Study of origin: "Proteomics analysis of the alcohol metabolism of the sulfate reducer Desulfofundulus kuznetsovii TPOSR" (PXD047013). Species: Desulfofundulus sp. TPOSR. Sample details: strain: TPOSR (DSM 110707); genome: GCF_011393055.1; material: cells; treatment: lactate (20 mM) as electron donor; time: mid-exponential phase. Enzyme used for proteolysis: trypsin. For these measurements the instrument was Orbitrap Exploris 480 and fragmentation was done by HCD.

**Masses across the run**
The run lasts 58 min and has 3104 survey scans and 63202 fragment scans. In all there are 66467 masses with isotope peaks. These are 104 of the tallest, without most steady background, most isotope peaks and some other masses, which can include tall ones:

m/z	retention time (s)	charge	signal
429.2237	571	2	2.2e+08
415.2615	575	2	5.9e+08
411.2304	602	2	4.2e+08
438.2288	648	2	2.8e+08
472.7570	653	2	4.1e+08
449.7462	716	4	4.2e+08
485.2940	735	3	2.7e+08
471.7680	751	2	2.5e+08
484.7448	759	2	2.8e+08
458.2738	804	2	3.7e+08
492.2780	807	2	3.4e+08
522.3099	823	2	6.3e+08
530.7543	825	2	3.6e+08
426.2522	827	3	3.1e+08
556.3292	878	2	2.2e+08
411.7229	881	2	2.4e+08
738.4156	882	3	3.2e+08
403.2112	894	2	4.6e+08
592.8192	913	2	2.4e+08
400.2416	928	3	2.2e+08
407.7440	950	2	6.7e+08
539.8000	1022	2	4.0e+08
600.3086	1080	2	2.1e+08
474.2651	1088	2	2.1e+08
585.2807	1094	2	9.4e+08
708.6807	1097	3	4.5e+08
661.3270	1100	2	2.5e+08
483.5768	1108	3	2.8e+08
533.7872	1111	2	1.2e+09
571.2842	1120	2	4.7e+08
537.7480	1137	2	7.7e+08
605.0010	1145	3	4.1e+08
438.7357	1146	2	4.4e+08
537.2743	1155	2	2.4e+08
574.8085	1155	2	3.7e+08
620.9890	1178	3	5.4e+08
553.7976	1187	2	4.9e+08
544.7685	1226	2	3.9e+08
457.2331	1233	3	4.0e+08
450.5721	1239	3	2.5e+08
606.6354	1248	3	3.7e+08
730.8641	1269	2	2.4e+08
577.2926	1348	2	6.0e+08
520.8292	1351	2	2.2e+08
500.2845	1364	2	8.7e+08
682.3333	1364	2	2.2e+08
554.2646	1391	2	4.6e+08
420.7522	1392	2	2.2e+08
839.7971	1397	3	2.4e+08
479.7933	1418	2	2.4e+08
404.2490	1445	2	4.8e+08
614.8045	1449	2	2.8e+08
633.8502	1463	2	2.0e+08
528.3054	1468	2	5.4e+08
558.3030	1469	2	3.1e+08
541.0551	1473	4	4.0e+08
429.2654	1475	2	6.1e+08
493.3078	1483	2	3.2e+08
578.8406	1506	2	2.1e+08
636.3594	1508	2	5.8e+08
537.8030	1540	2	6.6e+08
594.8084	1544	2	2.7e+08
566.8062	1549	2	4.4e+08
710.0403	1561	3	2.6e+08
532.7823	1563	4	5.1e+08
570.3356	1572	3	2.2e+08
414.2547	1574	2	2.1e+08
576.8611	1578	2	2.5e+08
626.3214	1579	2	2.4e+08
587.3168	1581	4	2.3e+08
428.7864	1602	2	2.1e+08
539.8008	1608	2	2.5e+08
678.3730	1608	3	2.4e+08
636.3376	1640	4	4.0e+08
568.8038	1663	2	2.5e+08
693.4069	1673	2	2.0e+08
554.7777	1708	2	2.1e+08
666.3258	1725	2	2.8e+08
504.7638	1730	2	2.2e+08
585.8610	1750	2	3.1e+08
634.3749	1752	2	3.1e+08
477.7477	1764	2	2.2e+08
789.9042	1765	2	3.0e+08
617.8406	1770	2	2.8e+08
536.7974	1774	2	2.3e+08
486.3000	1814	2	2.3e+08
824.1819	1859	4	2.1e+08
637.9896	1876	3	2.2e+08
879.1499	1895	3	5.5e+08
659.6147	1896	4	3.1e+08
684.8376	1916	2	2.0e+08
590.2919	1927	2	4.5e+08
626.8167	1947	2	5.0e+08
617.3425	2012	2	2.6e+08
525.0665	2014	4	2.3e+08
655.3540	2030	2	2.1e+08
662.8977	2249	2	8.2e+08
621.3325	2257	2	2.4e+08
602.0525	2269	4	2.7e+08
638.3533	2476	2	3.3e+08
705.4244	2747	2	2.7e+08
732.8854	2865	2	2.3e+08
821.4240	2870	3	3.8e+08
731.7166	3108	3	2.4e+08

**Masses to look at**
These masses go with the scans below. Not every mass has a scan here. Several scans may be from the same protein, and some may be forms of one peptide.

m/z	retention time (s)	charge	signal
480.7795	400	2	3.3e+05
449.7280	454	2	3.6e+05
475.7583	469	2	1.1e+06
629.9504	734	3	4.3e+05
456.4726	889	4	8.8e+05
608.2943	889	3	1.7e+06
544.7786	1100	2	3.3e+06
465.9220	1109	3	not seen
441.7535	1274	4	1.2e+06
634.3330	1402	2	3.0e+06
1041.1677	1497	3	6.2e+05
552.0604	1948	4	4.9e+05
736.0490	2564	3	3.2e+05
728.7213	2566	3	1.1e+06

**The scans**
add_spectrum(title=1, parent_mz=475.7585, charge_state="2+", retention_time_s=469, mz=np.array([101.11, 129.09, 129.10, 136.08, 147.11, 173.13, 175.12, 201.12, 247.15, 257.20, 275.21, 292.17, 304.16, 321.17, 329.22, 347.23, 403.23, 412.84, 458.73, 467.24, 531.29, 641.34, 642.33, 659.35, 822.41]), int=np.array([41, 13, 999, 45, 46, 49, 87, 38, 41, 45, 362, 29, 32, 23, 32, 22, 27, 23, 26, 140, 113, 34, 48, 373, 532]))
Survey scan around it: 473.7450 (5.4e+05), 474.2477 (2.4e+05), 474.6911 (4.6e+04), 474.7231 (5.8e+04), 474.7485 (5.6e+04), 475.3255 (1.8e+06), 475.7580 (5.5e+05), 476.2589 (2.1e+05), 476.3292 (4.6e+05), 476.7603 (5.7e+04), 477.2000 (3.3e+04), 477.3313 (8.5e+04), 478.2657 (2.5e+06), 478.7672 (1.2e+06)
First choice: KYQQVER - 99%
From: Peptidoglycan glycosyltransferase RodA (rodA, A0A1M6FJA9, Desulfofundulus thermosubterraneus)
Annotation: 175.12 (y1+ +R), 304.16 (y2+ +E), 403.23 (y3+ +V), 531.29 (y4+ +Q), 659.35 (y5+ +Q), 822.41 (y6+ +Y), 292.17 (b2+ +KY), 641.34 (y5-H2O+), 642.33 (y5-NH3+), 321.17 (y5-H2O++), 101.11 (a1+), 467.24 (prec-NH3++), 136.08 (immonium Y)

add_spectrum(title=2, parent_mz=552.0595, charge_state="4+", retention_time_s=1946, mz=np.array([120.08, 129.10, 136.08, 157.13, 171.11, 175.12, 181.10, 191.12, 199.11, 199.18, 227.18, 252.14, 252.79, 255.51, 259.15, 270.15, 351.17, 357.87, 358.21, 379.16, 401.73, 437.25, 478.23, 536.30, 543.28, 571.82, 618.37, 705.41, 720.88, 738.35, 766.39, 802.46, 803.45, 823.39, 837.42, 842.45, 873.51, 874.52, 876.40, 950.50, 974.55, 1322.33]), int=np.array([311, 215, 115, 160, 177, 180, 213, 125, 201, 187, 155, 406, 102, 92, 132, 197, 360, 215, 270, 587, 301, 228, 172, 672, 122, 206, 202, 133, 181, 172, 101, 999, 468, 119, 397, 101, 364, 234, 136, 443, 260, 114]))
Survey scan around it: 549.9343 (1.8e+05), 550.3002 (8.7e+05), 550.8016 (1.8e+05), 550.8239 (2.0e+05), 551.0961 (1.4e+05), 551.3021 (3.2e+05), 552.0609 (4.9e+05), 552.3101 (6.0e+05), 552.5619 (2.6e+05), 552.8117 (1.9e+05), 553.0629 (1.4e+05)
First choice: AFEKFDVLLAPTAPSPAFKR - 99%
From: Glutamyl-tRNA(Gln) amidotransferase subunit A (gatA, A0A1M6ITT8, Desulfofundulus thermosubterraneus)
Annotation: 175.12 (y1+ +R), 705.41 (y6+), 802.46 (y7+ +P), 401.73 (y7++), 873.51 (y8+ +A), 437.25 (y8++), 974.55 (y9+ +T), 536.30 (y10++ +P), 357.87 (y10+++), 571.82 (y11++ +A), 738.35 (b6+), 837.42 (b7+ +V), 950.50 (b8+ +L), 191.12 (a2+), 171.11 (internal PT-CO), 181.10 (internal PT-H2O), 199.11 (internal PT), 199.18 (internal LL-CO), 227.18 (internal LL), 252.14 (internal APT-H2O), 270.15 (internal APT), 120.08 (immonium F), 358.21 (y10+++ iso1)

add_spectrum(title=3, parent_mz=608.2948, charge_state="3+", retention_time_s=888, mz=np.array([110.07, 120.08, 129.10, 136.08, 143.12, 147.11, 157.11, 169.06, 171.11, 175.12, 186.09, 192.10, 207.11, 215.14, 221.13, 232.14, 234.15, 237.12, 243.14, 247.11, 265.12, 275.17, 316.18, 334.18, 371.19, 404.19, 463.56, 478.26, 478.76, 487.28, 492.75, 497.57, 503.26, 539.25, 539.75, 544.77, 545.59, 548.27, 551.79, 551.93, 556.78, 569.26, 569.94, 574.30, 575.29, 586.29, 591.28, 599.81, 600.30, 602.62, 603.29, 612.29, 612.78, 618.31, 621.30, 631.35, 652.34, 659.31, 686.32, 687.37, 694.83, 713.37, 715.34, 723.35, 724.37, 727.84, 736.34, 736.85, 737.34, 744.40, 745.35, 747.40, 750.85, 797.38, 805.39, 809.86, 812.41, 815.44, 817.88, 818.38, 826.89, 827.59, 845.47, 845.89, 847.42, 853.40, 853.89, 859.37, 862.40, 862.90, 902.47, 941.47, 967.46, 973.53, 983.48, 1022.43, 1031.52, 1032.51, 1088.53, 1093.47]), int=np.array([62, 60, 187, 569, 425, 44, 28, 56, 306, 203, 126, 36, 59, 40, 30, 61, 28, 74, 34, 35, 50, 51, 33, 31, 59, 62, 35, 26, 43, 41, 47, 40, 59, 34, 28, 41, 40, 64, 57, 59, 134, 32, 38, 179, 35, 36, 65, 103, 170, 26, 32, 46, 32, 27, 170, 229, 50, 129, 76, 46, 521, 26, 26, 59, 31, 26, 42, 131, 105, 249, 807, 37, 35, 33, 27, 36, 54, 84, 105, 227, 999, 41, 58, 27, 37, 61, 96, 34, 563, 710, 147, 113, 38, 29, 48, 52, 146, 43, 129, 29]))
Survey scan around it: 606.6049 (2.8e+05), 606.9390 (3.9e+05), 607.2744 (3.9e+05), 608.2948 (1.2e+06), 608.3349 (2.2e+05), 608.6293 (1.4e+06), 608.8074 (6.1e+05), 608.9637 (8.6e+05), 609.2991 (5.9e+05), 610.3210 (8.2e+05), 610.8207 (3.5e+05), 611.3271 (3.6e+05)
First choice: VAYTFEQHTDYHRR - 99%
From: Glutamyl-tRNA(Gln) amidotransferase subunit A (gatA, A0A1M6ITT8, Desulfofundulus thermosubterraneus)
Annotation: 175.12 (y1+ +R), 631.35 (y4+ +YHR), 316.18 (y4++), 847.42 (y6+ +TD), 492.75 (y7++ +H), 556.78 (y8++ +Q), 621.30 (y9++ +E), 694.83 (y10++ +F), 745.35 (y11++ +T), 826.89 (y12++ +Y), 862.40 (y13++ +A), 171.11 (b2+ +VA), 334.18 (b3+ +Y), 539.25 (b9++), 157.11 (y1-H2O+), 967.46 (y7-NH3+), 548.27 (y8-NH3++), 612.29 (y9-H2O++), 612.78 (y9-NH3++), 686.32 (y10-NH3++), 736.34 (y11-H2O++), 736.85 (y11-NH3++), 817.88 (y12-H2O++), 818.38 (y12-NH3++), 853.40 (y13-H2O++), 853.89 (y13-NH3++), 143.12 (a2+), 602.62 (prec-NH3+++), 237.12 (internal YT-CO), 265.12 (internal YT), 110.07 (immonium H), 120.08 (immonium F), 136.08 (immonium Y), 862.90 (y13++ iso1)

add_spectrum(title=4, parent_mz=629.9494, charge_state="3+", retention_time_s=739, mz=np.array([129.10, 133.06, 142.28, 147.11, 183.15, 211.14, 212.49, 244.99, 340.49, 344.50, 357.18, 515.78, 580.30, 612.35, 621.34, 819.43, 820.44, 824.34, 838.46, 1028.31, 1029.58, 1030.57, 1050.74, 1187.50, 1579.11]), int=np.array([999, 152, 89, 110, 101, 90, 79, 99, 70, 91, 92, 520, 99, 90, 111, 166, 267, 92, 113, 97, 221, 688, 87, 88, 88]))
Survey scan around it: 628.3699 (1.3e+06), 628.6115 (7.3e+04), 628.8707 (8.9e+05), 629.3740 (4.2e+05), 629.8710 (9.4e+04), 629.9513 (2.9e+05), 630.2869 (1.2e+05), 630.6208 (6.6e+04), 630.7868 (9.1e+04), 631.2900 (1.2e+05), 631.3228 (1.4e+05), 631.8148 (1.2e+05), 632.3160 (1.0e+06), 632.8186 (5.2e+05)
First choice: no reliable match

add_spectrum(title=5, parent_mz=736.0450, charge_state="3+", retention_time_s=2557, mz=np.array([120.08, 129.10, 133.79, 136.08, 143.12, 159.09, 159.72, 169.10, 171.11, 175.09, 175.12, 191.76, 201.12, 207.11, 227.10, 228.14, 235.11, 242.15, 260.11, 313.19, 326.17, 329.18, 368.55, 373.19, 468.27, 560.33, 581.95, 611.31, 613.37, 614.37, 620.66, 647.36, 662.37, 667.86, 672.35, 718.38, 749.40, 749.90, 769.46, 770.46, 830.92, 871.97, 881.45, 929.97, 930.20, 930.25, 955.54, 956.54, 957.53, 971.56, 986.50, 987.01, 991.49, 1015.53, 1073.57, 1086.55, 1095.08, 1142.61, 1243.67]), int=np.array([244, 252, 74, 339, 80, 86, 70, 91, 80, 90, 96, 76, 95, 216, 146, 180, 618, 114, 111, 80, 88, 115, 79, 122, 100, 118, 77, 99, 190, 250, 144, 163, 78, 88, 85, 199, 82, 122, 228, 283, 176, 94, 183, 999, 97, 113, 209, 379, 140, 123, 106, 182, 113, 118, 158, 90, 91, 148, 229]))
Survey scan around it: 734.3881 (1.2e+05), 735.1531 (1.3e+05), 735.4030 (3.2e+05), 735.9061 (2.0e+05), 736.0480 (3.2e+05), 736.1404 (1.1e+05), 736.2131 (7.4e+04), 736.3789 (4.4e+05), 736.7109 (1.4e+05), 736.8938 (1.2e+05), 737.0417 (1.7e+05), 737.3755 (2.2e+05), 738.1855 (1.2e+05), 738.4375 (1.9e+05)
First choice: no peptide assigned

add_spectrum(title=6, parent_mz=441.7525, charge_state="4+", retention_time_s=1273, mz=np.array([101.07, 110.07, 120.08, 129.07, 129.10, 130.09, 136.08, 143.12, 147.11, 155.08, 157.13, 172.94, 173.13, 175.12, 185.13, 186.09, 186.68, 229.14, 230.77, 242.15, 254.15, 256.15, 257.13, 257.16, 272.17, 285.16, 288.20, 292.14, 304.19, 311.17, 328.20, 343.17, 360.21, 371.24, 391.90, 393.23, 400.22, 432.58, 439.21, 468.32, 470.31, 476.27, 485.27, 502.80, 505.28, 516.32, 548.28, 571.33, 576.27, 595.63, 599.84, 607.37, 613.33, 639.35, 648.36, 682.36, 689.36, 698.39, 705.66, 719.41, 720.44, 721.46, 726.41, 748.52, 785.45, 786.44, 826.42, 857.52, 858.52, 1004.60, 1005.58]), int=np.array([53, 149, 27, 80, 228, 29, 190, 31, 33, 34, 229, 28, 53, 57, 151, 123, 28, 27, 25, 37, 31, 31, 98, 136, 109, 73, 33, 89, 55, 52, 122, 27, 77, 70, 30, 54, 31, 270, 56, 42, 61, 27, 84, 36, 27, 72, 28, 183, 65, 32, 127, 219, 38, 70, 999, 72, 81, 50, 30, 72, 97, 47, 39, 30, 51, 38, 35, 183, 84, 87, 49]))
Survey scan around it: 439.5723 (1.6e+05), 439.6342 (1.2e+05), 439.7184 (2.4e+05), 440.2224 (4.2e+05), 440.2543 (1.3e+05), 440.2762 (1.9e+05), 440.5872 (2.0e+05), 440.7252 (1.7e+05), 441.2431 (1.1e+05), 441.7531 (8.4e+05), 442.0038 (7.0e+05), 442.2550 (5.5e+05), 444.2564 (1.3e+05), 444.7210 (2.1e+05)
First choice: IAGAGVPGHFHIHVVPR - 99%
From: Diadenosine tetraphosphate (Ap4A) hydrolase (SAMN02745219_00190, A0A1M6ALH2, Desulfofundulus thermosubterraneus)
Annotation: 175.12 (y1+ +R), 272.17 (y2+ +P), 371.24 (y3+ +V), 470.31 (y4+ +V), 607.37 (y5+ +H), 304.19 (y5++), 502.80 (y8++ +FHI), 571.33 (y9++ +H), 599.84 (y10++ +G), 648.36 (y11++ +P), 432.58 (y11+++), 726.41 (y13++ +GV), 185.13 (b2+ +IA), 242.15 (b3+ +G), 786.44 (b16-H2O++), 157.13 (a2+), 101.07 (internal AG-CO), 129.07 (internal AG), 155.08 (internal PG), 186.09 (internal GAG), 254.15 (internal GVP), 257.13 (internal AGAG), 285.16 (internal GAGV), 292.14 (internal PGH), 311.17 (internal GVPG), 439.21 (internal PGHF), 576.27 (internal PGHFH), 689.36 (internal PGHFHI), 110.07 (immonium H), 120.08 (immonium F)

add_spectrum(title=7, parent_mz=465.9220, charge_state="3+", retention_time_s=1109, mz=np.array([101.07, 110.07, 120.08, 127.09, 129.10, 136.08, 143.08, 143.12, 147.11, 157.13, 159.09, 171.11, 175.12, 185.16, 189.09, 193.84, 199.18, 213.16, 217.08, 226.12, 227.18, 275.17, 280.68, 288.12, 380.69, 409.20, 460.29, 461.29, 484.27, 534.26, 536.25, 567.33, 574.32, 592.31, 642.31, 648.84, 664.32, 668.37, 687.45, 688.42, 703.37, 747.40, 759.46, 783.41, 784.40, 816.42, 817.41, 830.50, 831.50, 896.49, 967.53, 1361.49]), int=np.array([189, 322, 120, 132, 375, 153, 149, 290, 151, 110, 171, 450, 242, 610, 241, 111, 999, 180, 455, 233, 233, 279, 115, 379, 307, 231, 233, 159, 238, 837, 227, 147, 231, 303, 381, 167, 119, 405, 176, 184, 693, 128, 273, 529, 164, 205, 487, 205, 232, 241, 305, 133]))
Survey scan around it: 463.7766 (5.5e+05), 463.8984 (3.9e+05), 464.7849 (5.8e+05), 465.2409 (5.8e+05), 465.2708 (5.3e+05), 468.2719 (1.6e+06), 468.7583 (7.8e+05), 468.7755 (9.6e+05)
First choice: VISEALDTTYRK - 99%
From: Diadenosine tetraphosphate (Ap4A) hydrolase (SAMN02745219_00190, A0A1M6ALH2, Desulfofundulus thermosubterraneus)
Annotation: 147.11 (y1+ +K), 567.33 (y4+ +TYR), 668.37 (y5+ +T), 783.41 (y6+ +D), 896.49 (y7+ +L), 967.53 (y8+ +A), 484.27 (y8++), 592.31 (y10++ +SE), 648.84 (y11++ +I), 213.16 (b2+ +VI), 129.10 (y1-H2O+), 185.16 (a2+), 288.12 (internal SEA), 136.08 (immonium Y)

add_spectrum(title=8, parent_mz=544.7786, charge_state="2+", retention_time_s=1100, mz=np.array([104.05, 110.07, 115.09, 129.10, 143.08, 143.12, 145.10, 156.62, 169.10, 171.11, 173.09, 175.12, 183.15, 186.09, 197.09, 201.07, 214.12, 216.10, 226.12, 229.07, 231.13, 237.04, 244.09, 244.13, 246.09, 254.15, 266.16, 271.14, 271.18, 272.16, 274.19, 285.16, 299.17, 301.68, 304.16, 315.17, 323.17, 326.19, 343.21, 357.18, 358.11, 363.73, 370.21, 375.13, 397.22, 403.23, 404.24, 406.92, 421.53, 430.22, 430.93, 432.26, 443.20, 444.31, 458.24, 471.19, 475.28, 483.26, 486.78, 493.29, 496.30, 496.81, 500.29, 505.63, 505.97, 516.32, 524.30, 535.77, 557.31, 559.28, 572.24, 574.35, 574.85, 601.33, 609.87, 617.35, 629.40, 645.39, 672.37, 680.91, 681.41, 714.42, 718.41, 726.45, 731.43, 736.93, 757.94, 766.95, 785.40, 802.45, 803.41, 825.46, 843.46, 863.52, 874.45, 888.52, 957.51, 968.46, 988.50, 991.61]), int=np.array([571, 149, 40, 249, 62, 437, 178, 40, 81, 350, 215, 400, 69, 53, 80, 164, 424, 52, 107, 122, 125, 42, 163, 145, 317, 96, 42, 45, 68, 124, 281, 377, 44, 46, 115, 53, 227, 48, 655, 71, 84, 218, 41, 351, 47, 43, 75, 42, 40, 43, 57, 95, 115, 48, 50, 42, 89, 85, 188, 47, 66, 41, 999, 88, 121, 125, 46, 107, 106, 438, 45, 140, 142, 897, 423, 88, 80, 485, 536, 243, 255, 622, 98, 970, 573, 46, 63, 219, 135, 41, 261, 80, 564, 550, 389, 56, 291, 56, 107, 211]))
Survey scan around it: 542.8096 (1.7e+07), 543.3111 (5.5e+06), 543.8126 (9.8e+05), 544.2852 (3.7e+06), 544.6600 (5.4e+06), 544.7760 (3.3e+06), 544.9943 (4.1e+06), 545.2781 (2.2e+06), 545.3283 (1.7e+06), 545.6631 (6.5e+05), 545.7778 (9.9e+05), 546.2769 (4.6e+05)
First choice: MNELTPVER - 99%
From: Protein-arginine kinase (mcsB, A0A1M6JZ25, Desulfofundulus thermosubterraneus)
Annotation: 175.12 (y1+ +R), 304.16 (y2+ +E), 403.23 (y3+ +V), 500.29 (y4+ +P), 601.33 (y5+ +T), 714.42 (y6+ +L), 843.46 (y7+ +E), 957.51 (y8+ +N), 246.09 (b2+ +MN), 375.13 (b3+ +E), 785.40 (b7+), 483.26 (y4-NH3+), 825.46 (y7-H2O+), 229.07 (b2-NH3+), 358.11 (b3-NH3+), 471.19 (b4-NH3+), 572.24 (b5-NH3+), 535.77 (prec-H2O++), 357.18 (internal NEL), 104.05 (immonium M)
Further peaks fit a co-eluting peptide: VNAMITDPAR/2 at m/z 544.28, with 214.12 (b2+), 285.16 (b3+), 343.21 (y3+), 458.24 (y4+), 559.28 (y5+), 672.37 (y6+), 803.41 (y7+), 874.45 (y8+), 988.50 (y9+)

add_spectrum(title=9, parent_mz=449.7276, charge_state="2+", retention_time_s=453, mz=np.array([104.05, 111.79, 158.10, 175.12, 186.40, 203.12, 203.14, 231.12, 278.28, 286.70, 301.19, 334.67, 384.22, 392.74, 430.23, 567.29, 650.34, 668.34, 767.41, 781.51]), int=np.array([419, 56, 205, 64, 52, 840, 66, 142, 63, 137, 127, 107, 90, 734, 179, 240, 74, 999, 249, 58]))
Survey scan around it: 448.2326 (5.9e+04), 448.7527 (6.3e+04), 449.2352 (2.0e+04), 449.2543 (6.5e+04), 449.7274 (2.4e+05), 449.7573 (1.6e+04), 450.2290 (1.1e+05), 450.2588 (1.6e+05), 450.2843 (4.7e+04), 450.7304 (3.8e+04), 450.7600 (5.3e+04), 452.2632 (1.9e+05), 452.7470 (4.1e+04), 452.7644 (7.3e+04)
First choice: MVDKSYR - 65%; another sequence or form - 35%
From: Uncharacterized protein (SAMN02745219_02587, A0A1M6JEG5, Desulfofundulus thermosubterraneus), if the peptide is right
Annotation: 175.12 (y1+ +R), 668.34 (y5+), 334.67 (y5++), 767.41 (y6+ +V), 384.22 (y6++), 231.12 (b2+ +MV), 650.34 (y5-H2O+), 203.12 (a2+), 430.23 (internal VDKS), 104.05 (immonium M)

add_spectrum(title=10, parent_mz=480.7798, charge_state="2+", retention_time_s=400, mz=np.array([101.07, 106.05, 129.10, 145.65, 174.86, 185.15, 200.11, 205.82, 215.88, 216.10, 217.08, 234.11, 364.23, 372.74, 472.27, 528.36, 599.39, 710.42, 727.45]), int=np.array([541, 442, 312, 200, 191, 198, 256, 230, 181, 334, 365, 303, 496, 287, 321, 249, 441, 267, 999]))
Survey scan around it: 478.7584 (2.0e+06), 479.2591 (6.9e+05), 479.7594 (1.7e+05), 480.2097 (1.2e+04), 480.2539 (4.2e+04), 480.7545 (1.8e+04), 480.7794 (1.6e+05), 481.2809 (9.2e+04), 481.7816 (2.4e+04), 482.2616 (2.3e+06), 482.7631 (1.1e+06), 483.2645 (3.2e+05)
First choice: KKLSAAQQS - 90%
From: Protein-arginine kinase (mcsB, A0A1M6JZ25, Desulfofundulus thermosubterraneus)
Annotation: 106.05 (y1+ +S), 234.11 (y2+ +Q), 599.39 (b6+), 727.45 (b7+ +Q), 364.23 (b7++), 216.10 (y2-H2O+), 217.08 (y2-NH3+), 710.42 (b7-NH3+), 472.27 (prec-NH3++), 200.11 (internal AQ), 101.07 (immonium Q)

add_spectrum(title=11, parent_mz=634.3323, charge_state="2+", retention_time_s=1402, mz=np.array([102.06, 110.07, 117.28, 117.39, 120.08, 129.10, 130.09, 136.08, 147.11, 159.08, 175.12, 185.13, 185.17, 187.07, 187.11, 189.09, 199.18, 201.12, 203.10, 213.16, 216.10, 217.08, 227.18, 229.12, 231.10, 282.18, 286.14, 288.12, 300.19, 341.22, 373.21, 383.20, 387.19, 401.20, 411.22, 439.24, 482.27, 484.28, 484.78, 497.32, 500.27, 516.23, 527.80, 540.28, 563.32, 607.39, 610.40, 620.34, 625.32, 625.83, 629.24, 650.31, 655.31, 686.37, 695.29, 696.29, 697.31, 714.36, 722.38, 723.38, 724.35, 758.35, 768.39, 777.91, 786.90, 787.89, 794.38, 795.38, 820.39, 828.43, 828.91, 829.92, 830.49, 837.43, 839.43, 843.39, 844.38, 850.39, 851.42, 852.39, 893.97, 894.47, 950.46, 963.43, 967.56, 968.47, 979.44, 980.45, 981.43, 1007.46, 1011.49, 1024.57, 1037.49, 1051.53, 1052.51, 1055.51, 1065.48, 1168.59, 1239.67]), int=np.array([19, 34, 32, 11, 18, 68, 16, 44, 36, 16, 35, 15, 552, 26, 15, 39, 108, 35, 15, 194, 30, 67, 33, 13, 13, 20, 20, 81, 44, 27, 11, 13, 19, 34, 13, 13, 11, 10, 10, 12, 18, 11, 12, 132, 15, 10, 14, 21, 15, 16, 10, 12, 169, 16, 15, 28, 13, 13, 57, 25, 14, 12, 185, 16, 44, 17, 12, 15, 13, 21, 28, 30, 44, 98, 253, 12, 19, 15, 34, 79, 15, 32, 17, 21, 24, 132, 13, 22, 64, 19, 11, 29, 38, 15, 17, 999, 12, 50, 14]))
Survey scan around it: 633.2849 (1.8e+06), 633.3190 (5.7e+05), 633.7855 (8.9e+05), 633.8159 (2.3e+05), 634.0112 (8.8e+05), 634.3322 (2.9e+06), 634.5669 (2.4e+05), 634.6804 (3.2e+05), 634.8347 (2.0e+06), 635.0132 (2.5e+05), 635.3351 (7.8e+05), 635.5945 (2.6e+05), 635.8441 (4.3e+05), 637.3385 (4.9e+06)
Relative to scan 7, the neutral mass is about 128.09 Da lighter. The peaks in common include that scan's b2+. Moved by the same mass: scan 7's y4+ to 439.24 (y3+ here), y5+ to 540.28 (y4+ here), y6+ to 655.31 (y5+ here), y7+ to 768.39 (y6+ here), y8+ to 839.43 (y7+ here).
First choice: VISEALDTTYR - 99%
From: Diadenosine tetraphosphate (Ap4A) hydrolase (SAMN02745219_00190, A0A1M6ALH2, Desulfofundulus thermosubterraneus)
Annotation: 175.12 (y1+ +R), 439.24 (y3+ +TY), 540.28 (y4+ +T), 655.31 (y5+ +D), 768.39 (y6+ +L), 839.43 (y7+ +A), 968.47 (y8+ +E), 1055.51 (y9+ +S), 1168.59 (y10+ +I), 213.16 (b2+ +VI), 300.19 (b3+ +S), 500.27 (b5+ +EA), 411.22 (y7-H2O++), 950.46 (y8-H2O+), 1037.49 (y9-H2O+), 282.18 (b3-H2O+), 482.27 (b5-H2O+), 185.17 (a2+), 189.09 (internal SE-CO), 201.12 (internal IS), 203.10 (internal TT), 217.08 (internal SE), 229.12 (internal LD), 288.12 (internal SEA), 401.20 (internal ISEA), 102.06 (immonium E), 136.08 (immonium Y)
Further peaks fit a co-eluting peptide: LLTEGFNTGHGYIRPPK/3 at m/z 634.01, with 147.11 (y1+), 227.18 (b2+), 341.22 (y3+), 497.32 (y4+), 830.49 (y7+), 967.56 (y8+), 1024.57 (y9+)

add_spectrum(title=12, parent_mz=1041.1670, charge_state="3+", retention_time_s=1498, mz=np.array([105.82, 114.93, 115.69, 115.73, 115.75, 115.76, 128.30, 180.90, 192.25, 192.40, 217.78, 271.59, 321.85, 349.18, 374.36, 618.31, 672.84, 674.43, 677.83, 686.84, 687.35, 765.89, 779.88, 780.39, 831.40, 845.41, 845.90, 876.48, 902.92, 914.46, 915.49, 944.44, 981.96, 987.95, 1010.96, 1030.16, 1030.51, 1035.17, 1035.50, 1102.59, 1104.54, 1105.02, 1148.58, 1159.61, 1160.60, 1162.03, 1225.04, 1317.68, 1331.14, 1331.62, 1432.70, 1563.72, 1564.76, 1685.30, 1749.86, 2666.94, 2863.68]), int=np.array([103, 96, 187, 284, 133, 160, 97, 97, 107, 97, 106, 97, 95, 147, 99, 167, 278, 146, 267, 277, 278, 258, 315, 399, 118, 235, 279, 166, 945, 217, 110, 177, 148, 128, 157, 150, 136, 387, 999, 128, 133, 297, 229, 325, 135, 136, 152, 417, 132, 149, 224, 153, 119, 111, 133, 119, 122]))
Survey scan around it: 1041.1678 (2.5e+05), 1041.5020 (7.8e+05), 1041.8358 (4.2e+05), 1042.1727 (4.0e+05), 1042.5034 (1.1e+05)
First choice: SIRETVNNPHSHWMDGTGPESDIVISSR - 90%
From: Protein-arginine kinase (mcsB, A0A1M6JZ25, Desulfofundulus thermosubterraneus)
Annotation: 349.18 (y3+ +SSR), 674.43 (y6+ +IVI), 876.48 (y8+ +SD), 1102.59 (y10+ +PE), 1159.61 (y11+ +G), 1317.68 (y13+ +GT), 1432.70 (y14+ +D), 1563.72 (y15+ +M), 1104.54 (y20++), 914.46 (b8+), 1148.58 (b10+ +PH), 618.31 (b11++ +S), 686.84 (b12++ +H), 779.88 (b13++ +W), 845.41 (b14++ +M), 902.92 (b15++ +D), 981.96 (b17++ +GT), 677.83 (b12-H2O++), 1035.17 (prec-H2O+++), 1035.50 (prec-NH3+++)

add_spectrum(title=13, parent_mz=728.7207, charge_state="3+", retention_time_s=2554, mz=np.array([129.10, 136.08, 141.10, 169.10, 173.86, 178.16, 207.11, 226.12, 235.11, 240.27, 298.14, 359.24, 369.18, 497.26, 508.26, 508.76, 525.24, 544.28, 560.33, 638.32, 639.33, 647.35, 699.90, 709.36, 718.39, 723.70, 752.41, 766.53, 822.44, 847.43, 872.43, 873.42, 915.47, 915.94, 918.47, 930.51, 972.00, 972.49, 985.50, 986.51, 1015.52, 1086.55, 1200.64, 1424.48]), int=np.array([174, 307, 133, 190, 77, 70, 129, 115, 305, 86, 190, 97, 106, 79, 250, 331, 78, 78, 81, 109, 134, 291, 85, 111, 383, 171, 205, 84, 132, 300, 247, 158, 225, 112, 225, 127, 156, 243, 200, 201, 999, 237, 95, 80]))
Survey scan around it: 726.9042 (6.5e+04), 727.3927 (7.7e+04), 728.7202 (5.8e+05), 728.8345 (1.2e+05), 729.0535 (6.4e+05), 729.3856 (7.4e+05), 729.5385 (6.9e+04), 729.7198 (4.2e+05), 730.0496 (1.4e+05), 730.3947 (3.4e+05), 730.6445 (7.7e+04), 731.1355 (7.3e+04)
First choice: YALPTYYLIAPAEASSNLAR - 99%
From: Glutamyl-tRNA(Gln) amidotransferase subunit A (gatA, A0A1M6ITT8, Desulfofundulus thermosubterraneus)
Annotation: 359.24 (y3+ +LAR), 560.33 (y5+ +SN), 647.35 (y6+ +S), 718.39 (y7+ +A), 847.43 (y8+ +E), 918.47 (y9+ +A), 1015.52 (y10+ +P), 508.26 (y10++), 1086.55 (y11+ +A), 235.11 (b2+ +YA), 709.36 (b6+), 872.43 (b7+ +Y), 985.50 (b8+ +L), 207.11 (a2+), 141.10 (internal AP-CO), 169.10 (internal AP), 298.14 (internal PAE), 369.18 (internal APAE), 525.24 (internal PTYY), 638.32 (internal PTYYL), 136.08 (immonium Y), 986.51 (b8+ iso1)

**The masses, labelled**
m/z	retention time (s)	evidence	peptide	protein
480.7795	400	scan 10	KKLSAAQQS	mcsB
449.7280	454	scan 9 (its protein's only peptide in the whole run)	MVDKSYR (uncertain)	Uncharacterized protein (A0A1M6JEG5), if the peptide is right (rests on one peptide)
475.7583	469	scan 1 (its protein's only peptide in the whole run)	KYQQVER	rodA (rests on one peptide)
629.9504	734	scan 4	not assigned	-
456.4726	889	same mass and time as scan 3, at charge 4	VAYTFEQHTDYHRR	gatA
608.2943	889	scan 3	VAYTFEQHTDYHRR	gatA
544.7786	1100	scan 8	MNELTPVER	mcsB
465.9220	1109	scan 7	VISEALDTTYRK	Diadenosine tetraphosphate (Ap4A) hydrolase (A0A1M6ALH2)
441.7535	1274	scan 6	IAGAGVPGHFHIHVVPR	Diadenosine tetraphosphate (Ap4A) hydrolase (A0A1M6ALH2)
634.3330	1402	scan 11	VISEALDTTYR	Diadenosine tetraphosphate (Ap4A) hydrolase (A0A1M6ALH2)
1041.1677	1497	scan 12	SIRETVNNPHSHWMDGTGPESDIVISSR	mcsB
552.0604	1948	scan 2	AFEKFDVLLAPTAPSPAFKR	gatA
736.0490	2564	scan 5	not assigned	-
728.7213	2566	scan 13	YALPTYYLIAPAEASSNLAR	gatA

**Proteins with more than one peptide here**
- Scans 2, 3 and 13: 3 peptides of Glutamyl-tRNA(Gln) amidotransferase subunit A (gatA, A0A1M6ITT8, Desulfofundulus thermosubterraneus). These scans cover residues 305-324, 393-412 and 469-482 of its 486 residues.
- Scans 6, 7 and 11: 3 peptides of Diadenosine tetraphosphate (Ap4A) hydrolase (SAMN02745219_00190, A0A1M6ALH2, Desulfofundulus thermosubterraneus). These scans cover residues 109-125 and 141-152 of its 162 residues.
- Scans 8, 10 and 12: 3 peptides of Protein-arginine kinase (mcsB, A0A1M6JZ25, Desulfofundulus thermosubterraneus). These scans cover residues 2-29, 78-86 and 349-357 of its 357 residues.